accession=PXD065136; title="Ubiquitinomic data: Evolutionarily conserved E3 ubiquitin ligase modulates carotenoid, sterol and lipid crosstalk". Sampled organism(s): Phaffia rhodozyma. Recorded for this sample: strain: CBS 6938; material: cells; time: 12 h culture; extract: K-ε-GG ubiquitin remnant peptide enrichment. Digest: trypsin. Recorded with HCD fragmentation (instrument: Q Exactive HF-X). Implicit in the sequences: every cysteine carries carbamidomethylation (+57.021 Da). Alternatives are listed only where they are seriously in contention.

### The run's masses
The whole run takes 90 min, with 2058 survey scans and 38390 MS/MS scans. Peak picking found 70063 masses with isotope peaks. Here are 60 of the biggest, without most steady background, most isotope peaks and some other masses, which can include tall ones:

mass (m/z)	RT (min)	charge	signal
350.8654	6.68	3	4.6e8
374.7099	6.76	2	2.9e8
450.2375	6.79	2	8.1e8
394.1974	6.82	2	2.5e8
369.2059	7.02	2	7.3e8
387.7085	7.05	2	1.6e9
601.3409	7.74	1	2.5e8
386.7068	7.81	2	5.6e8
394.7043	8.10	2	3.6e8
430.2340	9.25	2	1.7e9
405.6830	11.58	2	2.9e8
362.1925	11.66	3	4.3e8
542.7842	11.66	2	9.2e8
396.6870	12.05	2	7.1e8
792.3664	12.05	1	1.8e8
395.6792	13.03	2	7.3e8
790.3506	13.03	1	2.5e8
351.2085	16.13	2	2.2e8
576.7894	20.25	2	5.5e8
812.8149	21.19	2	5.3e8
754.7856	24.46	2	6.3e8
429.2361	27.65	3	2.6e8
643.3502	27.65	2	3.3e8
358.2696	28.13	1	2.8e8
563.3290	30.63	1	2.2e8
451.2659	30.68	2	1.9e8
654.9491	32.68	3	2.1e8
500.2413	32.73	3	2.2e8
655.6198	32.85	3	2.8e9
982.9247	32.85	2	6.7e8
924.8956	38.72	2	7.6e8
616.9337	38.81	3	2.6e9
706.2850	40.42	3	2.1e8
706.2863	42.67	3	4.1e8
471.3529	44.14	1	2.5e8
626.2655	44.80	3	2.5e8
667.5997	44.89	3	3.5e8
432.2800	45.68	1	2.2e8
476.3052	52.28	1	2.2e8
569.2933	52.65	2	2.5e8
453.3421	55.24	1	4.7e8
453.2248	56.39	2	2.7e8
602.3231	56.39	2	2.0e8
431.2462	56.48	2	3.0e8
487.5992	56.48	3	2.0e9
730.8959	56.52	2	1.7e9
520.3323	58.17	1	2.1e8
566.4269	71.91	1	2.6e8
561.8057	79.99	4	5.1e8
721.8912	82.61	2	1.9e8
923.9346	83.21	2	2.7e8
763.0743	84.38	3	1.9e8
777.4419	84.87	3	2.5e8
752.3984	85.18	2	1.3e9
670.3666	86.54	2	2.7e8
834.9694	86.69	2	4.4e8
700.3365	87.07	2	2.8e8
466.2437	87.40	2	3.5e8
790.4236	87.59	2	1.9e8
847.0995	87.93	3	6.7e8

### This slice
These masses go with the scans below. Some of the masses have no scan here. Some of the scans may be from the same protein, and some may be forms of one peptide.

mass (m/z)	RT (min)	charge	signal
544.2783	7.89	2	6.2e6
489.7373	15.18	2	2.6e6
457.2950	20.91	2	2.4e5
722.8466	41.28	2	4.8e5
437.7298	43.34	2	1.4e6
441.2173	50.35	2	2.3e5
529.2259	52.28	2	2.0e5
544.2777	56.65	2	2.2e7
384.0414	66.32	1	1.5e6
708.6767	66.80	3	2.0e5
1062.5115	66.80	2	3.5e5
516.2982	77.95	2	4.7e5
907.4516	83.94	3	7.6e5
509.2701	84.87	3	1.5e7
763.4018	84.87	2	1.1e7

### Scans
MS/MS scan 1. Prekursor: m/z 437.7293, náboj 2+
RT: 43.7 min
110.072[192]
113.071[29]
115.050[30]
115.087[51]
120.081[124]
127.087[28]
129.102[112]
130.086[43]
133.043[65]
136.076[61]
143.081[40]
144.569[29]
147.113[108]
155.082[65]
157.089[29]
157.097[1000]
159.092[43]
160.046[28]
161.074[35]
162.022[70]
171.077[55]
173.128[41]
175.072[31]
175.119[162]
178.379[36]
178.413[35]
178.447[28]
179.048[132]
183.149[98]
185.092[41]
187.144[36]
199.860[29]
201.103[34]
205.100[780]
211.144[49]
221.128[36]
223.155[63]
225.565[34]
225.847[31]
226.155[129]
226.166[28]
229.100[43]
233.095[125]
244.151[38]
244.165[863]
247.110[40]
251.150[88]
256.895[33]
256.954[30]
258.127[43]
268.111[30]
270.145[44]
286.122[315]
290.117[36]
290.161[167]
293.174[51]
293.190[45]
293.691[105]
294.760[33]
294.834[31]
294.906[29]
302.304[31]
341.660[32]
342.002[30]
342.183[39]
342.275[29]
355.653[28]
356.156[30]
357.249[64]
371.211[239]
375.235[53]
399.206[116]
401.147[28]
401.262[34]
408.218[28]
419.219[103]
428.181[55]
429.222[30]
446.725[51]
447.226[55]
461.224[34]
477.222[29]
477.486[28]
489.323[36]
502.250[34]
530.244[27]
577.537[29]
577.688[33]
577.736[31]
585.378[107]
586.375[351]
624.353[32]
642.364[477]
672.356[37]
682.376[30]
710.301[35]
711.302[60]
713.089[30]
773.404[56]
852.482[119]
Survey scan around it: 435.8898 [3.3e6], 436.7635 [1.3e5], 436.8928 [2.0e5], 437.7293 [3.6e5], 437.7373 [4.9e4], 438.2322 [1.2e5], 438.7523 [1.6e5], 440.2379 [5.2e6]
Leading candidate: TMGPMIPK
Reliability: very strong
Could also be: n/a
Protein: Uncharacterized protein (A0A0F7SGY6, Phaffia rhodozyma)
Assignments:
mz,ion
129.102,y1-H2O
130.086,y1-NH3
147.113,y1
205.100,a2
226.155,y2-H2O
233.095,b2
244.165,y2
286.122,internal MGP
290.117,b3
293.174,y5++
342.183,internal PMI
357.249,y3
399.206,internal GPMI
642.364,y6
773.404,y7

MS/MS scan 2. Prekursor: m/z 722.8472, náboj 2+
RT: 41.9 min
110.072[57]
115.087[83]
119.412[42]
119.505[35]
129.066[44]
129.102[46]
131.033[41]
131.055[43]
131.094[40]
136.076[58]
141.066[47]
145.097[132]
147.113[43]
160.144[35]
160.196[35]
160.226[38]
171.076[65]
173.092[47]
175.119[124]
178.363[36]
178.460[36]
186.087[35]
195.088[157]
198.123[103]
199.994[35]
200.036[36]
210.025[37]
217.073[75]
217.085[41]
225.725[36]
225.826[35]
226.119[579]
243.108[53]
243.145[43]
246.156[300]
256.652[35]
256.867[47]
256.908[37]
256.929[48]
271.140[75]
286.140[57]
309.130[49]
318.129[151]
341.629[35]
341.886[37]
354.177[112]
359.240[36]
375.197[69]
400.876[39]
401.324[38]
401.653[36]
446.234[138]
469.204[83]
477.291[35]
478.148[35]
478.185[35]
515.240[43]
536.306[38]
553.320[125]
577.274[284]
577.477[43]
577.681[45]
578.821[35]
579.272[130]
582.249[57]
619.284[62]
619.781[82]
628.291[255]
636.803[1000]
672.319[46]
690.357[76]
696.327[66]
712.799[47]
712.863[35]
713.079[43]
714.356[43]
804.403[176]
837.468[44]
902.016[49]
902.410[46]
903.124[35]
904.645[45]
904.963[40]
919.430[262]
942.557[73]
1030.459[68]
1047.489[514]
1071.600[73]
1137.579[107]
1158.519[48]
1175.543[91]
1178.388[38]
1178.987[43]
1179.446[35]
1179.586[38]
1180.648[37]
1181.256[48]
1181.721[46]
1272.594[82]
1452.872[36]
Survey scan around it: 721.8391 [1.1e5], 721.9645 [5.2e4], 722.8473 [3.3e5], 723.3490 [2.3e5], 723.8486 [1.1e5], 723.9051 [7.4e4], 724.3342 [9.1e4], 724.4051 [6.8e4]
Leading candidate: TAPQQDNIMAEAR
Reliability: very strong
Could also be: n/a
Protein: mRNA splicing protein CDC5 (Myb superfamily) (A0A0F7STF4, Phaffia rhodozyma)
Assignments:
mz,ion
145.097,a2
173.092,b2
175.119,y1
198.123,internal PQ-CO
226.119,internal PQ
246.156,y2
354.177,internal PQQ
375.197,y3
446.234,y4
469.204,internal PQQD
515.240,y9-H2O++
577.274,y5
579.272,y10-H2O++
628.291,y11-NH3++
636.803,y11++
672.319,y12++
690.357,y6
696.327,internal PQQDNI
804.403,y7
902.410,y8-NH3
919.430,y8
1030.459,y9-NH3
1047.489,y9
1158.519,y10-NH3
1175.543,y10
1272.594,y11

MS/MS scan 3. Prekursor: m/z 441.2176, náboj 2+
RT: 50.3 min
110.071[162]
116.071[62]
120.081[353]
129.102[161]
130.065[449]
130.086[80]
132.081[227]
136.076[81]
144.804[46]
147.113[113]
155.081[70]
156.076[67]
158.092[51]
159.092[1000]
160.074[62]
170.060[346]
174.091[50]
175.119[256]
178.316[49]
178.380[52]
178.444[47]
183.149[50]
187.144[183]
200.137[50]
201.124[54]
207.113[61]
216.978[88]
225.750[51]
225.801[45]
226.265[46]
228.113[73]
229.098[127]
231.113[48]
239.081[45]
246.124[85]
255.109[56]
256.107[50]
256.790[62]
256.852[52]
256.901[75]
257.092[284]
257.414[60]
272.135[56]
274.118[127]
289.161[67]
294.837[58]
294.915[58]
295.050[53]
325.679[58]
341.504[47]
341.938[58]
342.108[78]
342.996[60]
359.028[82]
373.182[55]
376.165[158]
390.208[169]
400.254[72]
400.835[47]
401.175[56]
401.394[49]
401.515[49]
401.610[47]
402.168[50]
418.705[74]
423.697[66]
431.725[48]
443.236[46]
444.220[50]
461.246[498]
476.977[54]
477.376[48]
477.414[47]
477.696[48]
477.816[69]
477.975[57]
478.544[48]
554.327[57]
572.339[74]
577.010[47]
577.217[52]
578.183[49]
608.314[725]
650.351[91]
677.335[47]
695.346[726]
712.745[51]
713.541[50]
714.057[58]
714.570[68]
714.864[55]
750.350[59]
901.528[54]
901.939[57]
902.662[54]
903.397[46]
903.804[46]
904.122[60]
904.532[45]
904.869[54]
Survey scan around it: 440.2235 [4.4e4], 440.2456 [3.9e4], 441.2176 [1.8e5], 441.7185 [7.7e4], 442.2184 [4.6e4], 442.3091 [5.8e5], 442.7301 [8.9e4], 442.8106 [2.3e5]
Leading candidate: WSFATNR
Reliability: very strong
Could also be: n/a
Protein: Uncharacterized protein (A0A0F7SGY6, Phaffia rhodozyma)
Assignments:
mz,ion
120.081,F immonium
158.092,y1-NH3
159.092,W immonium
175.119,y1
246.124,a2
256.107,b2-H2O
272.135,y2-NH3
274.118,b2
289.161,y2
373.182,y3-NH3
390.208,y3
443.236,y4-H2O
444.220,y4-NH3
461.246,y4
608.314,y5
677.335,y6-H2O
695.346,y6

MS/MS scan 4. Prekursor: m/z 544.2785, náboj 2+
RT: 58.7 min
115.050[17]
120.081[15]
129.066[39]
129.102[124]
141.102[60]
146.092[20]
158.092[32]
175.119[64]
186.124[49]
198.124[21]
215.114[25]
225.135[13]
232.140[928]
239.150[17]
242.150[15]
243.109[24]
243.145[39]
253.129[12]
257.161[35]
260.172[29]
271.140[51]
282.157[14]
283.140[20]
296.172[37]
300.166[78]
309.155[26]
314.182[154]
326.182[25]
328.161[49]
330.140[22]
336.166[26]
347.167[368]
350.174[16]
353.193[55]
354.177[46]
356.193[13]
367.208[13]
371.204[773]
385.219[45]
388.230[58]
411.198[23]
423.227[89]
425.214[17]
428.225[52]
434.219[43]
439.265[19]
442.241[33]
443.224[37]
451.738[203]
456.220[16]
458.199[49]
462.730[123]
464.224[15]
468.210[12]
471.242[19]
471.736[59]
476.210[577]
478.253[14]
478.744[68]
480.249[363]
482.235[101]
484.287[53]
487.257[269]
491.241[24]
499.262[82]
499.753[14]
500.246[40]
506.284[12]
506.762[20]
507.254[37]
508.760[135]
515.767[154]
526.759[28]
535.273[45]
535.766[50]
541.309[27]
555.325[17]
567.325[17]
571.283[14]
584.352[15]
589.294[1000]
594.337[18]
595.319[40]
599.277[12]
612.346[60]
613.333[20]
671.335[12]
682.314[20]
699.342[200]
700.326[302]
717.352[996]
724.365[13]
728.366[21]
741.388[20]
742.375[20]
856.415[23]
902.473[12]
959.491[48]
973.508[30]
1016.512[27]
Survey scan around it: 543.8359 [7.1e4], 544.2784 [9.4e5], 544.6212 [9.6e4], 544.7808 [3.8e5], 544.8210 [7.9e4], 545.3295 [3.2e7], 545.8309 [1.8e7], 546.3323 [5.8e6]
Leading candidate: K(+114.04)QAEVNER
Reliability: very weak
Could also be: n/a
Protein: Uncharacterized protein (A0A0F7SGY6, Phaffia rhodozyma), if the peptide is right
Assignments:
mz,ion
158.092,y1-NH3
175.119,y1
350.174,y6-H2O++
353.193,b2-H2O
354.177,b2-NH3
371.204,b2
425.214,b3-NH3
442.241,b3
499.262,y4-H2O
500.246,y4-NH3
535.273,p-H2O++
535.766,p-NH3++
571.283,b4
699.342,y6-H2O
700.326,y6-NH3
717.352,y6

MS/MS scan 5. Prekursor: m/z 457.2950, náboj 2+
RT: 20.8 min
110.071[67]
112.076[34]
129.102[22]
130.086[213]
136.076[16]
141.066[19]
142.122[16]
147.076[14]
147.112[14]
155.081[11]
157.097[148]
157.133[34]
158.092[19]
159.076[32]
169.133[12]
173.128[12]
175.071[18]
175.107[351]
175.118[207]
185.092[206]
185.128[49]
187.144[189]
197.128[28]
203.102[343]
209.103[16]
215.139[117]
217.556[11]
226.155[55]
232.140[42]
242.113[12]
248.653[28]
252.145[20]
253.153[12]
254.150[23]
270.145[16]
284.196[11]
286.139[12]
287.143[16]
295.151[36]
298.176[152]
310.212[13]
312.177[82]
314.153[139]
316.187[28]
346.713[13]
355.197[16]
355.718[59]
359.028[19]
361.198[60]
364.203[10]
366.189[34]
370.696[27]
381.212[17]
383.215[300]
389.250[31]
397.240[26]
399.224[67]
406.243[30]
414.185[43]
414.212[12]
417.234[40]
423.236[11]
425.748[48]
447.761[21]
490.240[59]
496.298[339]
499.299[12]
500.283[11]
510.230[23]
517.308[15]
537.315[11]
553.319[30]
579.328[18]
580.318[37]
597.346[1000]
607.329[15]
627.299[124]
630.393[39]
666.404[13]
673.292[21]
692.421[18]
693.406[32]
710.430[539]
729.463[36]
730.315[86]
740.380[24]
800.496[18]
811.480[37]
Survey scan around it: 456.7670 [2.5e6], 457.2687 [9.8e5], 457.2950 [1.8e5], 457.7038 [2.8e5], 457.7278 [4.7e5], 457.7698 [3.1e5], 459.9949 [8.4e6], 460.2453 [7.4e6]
Leading candidate: LAVLQK(+114.04)K
Reliability: strong
Could also be: n/a
Protein: mRNA splicing protein CDC5 (Myb superfamily) (A0A0F7STF4, Phaffia rhodozyma)
Assignments:
mz,ion
129.102,y1-H2O
130.086,y1-NH3
147.112,y1
157.133,a2
185.128,b2
284.196,b3
389.250,y2
499.299,y3-H2O
500.283,y3-NH3
517.308,y3
630.393,y4
729.463,y5
800.496,y6
Probable second peptide in the scan: TTITIAHR/2 at m/z 456.77, with y1 175.118, b2 203.102, y2 312.177, b3 316.187, y3 383.215, b4 417.234, y4 496.298, y5 597.346, y6 710.430, y7 811.480

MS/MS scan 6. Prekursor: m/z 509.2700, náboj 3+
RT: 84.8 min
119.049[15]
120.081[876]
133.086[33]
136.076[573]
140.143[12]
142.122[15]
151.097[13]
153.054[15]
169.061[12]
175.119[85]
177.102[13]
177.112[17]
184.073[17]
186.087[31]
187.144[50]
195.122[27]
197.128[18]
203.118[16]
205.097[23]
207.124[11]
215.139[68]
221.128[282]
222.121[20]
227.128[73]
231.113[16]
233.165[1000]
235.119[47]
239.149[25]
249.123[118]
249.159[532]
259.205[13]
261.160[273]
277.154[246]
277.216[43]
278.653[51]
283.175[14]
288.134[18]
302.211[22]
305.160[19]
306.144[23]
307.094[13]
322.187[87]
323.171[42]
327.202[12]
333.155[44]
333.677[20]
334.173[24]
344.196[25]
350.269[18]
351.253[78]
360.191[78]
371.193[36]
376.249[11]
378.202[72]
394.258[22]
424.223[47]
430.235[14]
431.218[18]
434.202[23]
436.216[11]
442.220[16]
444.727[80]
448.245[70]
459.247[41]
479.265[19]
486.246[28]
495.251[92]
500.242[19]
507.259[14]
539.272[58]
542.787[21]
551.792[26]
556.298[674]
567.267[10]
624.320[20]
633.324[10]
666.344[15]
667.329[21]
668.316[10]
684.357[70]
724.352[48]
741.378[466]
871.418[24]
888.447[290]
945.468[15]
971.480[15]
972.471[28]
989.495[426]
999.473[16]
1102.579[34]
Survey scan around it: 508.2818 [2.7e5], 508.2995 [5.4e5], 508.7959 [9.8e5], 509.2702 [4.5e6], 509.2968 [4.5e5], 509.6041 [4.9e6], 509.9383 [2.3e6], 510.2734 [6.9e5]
Leading candidate: FIYLTFGQPHFR
Reliability: very strong
Could also be: n/a
Protein: Predicted spermine/spermidine synthase (A0A0F7SEW8, Phaffia rhodozyma)
Assignments:
mz,ion
120.081,F immonium
136.076,Y immonium
175.119,y1
177.102,internal FG-CO
186.087,internal GQ
187.144,internal LT-CO
197.128,internal LT-H2O
205.097,internal FG
207.124,internal PH-CO
215.139,internal LT
221.128,internal TF-CO
231.113,internal TF-H2O
233.165,a2
235.119,internal PH
249.123,internal TF
249.159,internal IY-CO
261.160,b2
277.154,internal IY
278.653,y4++
288.134,internal TFG-H2O
305.160,y2-NH3
306.144,internal TFG
322.187,y2
333.155,internal FGQ
360.191,internal YLT-H2O
371.193,y6++
378.202,internal YLT
424.223,b3
434.202,internal TFGQ
436.216,y7-NH3++
442.220,y3-NH3
444.727,y7++
459.247,y3
486.246,y8-H2O++
495.251,y8++
539.272,y4-NH3
542.787,y9-H2O++
551.792,y9++
556.298,y4
624.320,y10-H2O++
633.324,y10++
667.329,y5-NH3
684.357,y5
724.352,y6-NH3
741.378,y6
871.418,y7-NH3
888.447,y7
971.480,y8-H2O
972.471,y8-NH3
989.495,y8
1102.579,y9

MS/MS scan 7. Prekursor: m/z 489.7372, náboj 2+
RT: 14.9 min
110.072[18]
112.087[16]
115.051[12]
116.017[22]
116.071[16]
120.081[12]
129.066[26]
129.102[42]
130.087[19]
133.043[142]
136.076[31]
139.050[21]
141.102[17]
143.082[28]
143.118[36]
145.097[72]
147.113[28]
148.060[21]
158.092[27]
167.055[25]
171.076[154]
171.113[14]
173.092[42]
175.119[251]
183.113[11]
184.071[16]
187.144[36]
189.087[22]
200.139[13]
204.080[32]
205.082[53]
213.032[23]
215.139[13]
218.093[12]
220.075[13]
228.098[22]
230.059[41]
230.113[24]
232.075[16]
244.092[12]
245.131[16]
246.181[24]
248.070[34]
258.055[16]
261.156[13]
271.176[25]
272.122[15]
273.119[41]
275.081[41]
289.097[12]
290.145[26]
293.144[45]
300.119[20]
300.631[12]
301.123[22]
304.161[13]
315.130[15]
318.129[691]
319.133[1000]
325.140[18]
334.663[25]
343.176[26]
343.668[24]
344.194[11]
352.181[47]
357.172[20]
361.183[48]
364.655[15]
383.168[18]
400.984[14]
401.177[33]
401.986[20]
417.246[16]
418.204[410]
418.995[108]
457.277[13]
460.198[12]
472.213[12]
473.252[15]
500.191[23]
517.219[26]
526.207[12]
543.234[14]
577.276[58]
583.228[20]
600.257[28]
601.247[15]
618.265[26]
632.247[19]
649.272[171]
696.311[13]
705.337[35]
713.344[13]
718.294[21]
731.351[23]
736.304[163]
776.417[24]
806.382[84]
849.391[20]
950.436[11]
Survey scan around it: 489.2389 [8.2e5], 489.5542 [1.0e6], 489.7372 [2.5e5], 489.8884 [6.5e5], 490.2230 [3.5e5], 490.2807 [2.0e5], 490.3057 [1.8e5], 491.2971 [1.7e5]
Leading candidate: TATQCLER
Reliability: strong
Could also be: n/a
Protein: mRNA splicing protein CDC5 (Myb superfamily) (A0A0F7STF4, Phaffia rhodozyma)
Assignments:
mz,ion
112.087,R-NH3 immonium
133.043,C(cam) immonium
145.097,a2
158.092,y1-NH3
173.092,b2
175.119,y1
304.161,y2
417.246,y3
577.276,y4
705.337,y5
806.382,y6

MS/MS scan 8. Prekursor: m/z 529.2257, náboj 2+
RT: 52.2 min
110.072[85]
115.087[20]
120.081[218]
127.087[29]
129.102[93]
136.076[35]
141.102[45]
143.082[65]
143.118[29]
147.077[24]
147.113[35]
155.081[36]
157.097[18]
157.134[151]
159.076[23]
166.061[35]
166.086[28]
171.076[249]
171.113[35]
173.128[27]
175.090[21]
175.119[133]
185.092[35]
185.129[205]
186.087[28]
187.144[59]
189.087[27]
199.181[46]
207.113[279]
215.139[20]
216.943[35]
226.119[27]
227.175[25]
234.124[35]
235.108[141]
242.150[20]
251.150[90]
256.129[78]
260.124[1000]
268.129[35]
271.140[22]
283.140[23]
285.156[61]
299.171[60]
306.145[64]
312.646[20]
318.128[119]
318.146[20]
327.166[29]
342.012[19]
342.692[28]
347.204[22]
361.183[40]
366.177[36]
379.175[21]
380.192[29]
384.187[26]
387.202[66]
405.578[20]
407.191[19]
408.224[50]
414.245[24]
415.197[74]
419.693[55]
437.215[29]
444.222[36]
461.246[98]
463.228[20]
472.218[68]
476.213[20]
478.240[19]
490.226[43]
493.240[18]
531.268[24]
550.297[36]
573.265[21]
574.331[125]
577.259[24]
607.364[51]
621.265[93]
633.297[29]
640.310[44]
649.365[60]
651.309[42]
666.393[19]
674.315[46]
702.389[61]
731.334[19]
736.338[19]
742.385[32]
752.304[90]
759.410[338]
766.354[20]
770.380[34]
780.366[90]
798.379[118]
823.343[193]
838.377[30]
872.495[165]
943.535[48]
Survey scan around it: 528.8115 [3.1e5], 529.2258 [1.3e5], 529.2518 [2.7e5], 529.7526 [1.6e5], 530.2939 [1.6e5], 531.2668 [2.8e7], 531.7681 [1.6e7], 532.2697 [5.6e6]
Leading candidate: SFAMMEADR
Reliability: very strong
Could also be: n/a
Protein: Uncharacterized protein (A0A0F7SGY6, Phaffia rhodozyma)
Assignments:
mz,ion
120.081,F immonium
175.119,y1
207.113,a2
235.108,b2
306.145,b3
361.183,y3
472.218,y4-H2O
490.226,y4
621.265,y5
752.304,y6
823.343,y7
Probable second peptide in the scan: LALGQINTAR/2 at m/z 528.81, with b2 185.129, y3 347.204, y4 461.246, y5 574.331, y6 702.389, y7 759.410, y8 872.495, y9 943.535

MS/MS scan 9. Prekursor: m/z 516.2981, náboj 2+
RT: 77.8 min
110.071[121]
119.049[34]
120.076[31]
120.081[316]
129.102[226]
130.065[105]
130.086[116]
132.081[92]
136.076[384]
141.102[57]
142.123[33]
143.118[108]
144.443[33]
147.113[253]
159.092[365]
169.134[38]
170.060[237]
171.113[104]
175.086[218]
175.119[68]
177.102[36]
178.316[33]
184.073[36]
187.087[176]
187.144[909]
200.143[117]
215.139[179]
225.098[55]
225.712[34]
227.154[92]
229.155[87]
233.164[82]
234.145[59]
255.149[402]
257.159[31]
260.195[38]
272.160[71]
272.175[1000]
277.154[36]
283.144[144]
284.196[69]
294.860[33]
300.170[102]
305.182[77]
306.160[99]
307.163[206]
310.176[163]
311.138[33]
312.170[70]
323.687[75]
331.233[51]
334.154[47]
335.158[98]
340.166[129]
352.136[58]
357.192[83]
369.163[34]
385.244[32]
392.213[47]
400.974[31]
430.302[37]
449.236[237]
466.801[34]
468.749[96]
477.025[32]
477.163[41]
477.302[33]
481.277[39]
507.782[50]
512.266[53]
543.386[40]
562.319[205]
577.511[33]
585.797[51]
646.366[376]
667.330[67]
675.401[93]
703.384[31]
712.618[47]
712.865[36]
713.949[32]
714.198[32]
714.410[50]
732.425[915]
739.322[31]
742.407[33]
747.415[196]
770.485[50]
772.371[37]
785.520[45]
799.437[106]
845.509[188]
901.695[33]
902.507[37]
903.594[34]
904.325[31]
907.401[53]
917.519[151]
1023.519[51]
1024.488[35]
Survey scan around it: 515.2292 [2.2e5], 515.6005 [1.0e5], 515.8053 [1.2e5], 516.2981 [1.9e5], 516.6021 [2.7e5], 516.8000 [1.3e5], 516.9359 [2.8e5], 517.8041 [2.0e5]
Leading candidate: WIGLLGSASK
Reliability: very strong
Could also be: n/a
Protein: HTH CenpB-type DNA-binding domain (A0A0F7STN0, Phaffia rhodozyma)
Assignments:
mz,ion
129.102,y1-H2O
130.086,y1-NH3
147.113,y1
159.092,W immonium
234.145,y2
272.175,a2
284.196,internal IGL
300.170,b2
305.182,y3
357.192,b3
392.213,y4
449.236,y5
507.782,p-NH3++
562.319,y6
675.401,y7
714.410,y8-H2O
732.425,y8
845.509,y9

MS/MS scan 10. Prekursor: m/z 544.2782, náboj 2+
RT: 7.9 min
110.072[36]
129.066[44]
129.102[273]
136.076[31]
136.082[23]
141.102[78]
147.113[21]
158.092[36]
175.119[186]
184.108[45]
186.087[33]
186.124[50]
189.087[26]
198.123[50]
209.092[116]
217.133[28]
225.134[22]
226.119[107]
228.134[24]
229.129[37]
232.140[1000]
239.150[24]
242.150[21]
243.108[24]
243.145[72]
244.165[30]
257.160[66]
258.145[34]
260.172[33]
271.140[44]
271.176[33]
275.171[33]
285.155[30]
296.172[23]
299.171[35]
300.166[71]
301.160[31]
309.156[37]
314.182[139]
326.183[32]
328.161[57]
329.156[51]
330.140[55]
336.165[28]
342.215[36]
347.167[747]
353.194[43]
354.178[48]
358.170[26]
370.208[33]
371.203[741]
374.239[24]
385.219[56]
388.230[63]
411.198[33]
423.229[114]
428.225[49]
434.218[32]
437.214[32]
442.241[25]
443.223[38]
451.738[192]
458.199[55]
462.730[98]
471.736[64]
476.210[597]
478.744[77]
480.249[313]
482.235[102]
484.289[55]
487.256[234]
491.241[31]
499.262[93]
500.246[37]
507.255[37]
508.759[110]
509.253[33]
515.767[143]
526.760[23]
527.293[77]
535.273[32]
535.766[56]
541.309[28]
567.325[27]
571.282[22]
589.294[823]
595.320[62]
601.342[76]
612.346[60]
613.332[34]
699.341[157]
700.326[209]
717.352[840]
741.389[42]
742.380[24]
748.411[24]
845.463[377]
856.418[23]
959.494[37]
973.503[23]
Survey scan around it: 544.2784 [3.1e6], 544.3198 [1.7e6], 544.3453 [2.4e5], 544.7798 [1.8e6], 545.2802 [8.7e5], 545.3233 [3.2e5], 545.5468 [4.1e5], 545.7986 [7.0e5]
Leading candidate: K(+114.04)QAEVNER
Reliability: weak
Could also be: n/a
Protein: Uncharacterized protein (A0A0F7SGY6, Phaffia rhodozyma), if the peptide is right
Assignments:
mz,ion
158.092,y1-NH3
175.119,y1
353.194,b2-H2O
354.178,b2-NH3
371.203,b2
442.241,b3
499.262,y4-H2O
500.246,y4-NH3
535.273,p-H2O++
535.766,p-NH3++
571.282,b4
699.341,y6-H2O
700.326,y6-NH3
717.352,y6

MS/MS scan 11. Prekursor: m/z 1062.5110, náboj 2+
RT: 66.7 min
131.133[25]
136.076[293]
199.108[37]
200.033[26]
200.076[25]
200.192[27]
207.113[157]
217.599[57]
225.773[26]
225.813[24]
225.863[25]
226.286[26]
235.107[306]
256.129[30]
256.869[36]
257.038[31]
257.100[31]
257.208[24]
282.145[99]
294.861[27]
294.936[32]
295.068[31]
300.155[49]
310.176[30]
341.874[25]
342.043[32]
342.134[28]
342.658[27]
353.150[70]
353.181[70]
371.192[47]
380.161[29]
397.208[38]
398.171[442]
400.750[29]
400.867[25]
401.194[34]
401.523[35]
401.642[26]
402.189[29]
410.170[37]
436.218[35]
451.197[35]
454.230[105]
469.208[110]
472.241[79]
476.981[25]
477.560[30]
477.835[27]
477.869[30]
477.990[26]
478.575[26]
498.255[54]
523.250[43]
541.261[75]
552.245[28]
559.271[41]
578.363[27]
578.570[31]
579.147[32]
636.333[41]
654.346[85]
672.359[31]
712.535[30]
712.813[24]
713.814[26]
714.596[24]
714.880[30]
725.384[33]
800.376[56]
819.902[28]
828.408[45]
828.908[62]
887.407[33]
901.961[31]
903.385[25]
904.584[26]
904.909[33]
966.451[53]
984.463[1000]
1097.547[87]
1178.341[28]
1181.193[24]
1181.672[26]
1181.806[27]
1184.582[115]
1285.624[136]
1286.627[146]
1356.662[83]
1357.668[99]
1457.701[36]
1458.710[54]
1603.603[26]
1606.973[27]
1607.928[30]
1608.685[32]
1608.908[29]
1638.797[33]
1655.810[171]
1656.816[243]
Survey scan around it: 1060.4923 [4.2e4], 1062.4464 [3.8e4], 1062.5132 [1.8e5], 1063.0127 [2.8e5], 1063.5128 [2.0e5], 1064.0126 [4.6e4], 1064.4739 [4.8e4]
Leading candidate: SFYAPTTATSIPSSSQTSYK
Reliability: very strong
Could also be: n/a
Protein: Uncharacterized protein (A0A0F7SGY6, Phaffia rhodozyma)
Assignments:
mz,ion
136.076,Y immonium
199.108,internal PT
207.113,a2
235.107,b2
282.145,internal PTT-H2O
300.155,internal PTT
310.176,y2
371.192,internal APTT
380.161,b3-H2O
397.208,y3
398.171,b3
451.197,b4-H2O
469.208,b4
472.241,internal PTTAT
498.255,y4
559.271,internal PTTATS
800.376,y7
819.902,y16-NH3++
828.408,y16++
828.908,y16++ iso1
887.407,y8
966.451,y9-H2O
984.463,y9
1097.547,y10
1184.582,y11
1285.624,y12
1286.627,y12 iso1
1356.662,y13
1357.668,y13 iso1
1457.701,y14
1458.710,y14 iso1
1638.797,y16-NH3
1655.810,y16
1656.816,y16 iso1

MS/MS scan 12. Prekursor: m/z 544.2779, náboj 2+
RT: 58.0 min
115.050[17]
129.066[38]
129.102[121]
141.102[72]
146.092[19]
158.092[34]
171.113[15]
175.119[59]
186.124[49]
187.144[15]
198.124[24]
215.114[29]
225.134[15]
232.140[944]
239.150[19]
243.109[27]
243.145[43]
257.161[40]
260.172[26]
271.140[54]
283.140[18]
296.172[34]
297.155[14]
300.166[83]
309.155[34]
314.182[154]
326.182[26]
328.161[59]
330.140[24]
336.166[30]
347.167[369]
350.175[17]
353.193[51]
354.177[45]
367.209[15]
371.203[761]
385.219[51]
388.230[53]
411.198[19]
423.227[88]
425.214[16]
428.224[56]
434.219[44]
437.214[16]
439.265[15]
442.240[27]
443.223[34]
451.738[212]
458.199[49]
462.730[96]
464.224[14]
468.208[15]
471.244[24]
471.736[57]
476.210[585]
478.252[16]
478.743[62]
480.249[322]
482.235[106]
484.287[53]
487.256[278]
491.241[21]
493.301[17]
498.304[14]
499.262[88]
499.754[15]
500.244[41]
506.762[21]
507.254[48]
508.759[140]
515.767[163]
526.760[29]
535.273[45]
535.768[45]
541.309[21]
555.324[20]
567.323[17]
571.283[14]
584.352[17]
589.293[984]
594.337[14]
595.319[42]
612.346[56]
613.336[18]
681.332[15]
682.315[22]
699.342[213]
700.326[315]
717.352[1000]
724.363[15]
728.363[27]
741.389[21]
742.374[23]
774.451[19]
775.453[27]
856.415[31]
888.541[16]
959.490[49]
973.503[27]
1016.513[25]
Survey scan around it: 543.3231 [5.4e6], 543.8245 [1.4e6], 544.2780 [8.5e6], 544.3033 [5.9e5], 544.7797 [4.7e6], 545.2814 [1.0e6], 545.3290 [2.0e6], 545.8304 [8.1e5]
Leading candidate: K(+114.04)QAEVNER
Reliability: weak
Could also be: n/a
Protein: Uncharacterized protein (A0A0F7SGY6, Phaffia rhodozyma), if the peptide is right
Assignments:
mz,ion
158.092,y1-NH3
175.119,y1
350.175,y6-H2O++
353.193,b2-H2O
354.177,b2-NH3
371.203,b2
425.214,b3-NH3
442.240,b3
499.262,y4-H2O
500.244,y4-NH3
535.273,p-H2O++
535.768,p-NH3++
571.283,b4
699.342,y6-H2O
700.326,y6-NH3
717.352,y6

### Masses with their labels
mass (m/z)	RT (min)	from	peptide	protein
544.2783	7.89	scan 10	K(+114.04)QAEVNER (only a guess)	Uncharacterized protein (A0A0F7SGY6), if the peptide is right
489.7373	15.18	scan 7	TATQCLER	mRNA splicing protein CDC5 (Myb superfamily) (A0A0F7STF4)
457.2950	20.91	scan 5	LAVLQK(+114.04)K	mRNA splicing protein CDC5 (Myb superfamily) (A0A0F7STF4)
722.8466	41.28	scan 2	TAPQQDNIMAEAR	mRNA splicing protein CDC5 (Myb superfamily) (A0A0F7STF4)
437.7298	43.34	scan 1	TMGPMIPK	Uncharacterized protein (A0A0F7SGY6)
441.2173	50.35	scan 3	WSFATNR	Uncharacterized protein (A0A0F7SGY6)
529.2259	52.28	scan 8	SFAMMEADR	Uncharacterized protein (A0A0F7SGY6)
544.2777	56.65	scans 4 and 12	K(+114.04)QAEVNER (only a guess)	Uncharacterized protein (A0A0F7SGY6), if the peptide is right
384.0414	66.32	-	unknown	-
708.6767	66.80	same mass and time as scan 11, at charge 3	SFYAPTTATSIPSSSQTSYK	Uncharacterized protein (A0A0F7SGY6)
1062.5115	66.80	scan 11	SFYAPTTATSIPSSSQTSYK	Uncharacterized protein (A0A0F7SGY6)
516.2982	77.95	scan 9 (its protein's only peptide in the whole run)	WIGLLGSASK	HTH CenpB-type DNA-binding domain (A0A0F7STN0) (rests on one peptide)
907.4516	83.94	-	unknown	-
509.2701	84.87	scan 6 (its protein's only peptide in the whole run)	FIYLTFGQPHFR	Predicted spermine/spermidine synthase (A0A0F7SEW8) (rests on one peptide)
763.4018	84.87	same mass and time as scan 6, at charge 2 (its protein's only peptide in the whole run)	FIYLTFGQPHFR	Predicted spermine/spermidine synthase (A0A0F7SEW8) (rests on one peptide)

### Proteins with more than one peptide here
- Scans 1, 3, 8 and 11: 4 peptides of Uncharacterized protein (A0A0F7SGY6, Phaffia rhodozyma). These scans cover residues 113-139 and 182-198 of its 334 residues. Scans 4, 10 and 12 may belong here too.
- Scans 2, 5 and 7: 3 peptides of mRNA splicing protein CDC5 (Myb superfamily) (A0A0F7STF4, Phaffia rhodozyma). These scans cover residues 65-72, 167-173 and 345-357 of its 828 residues.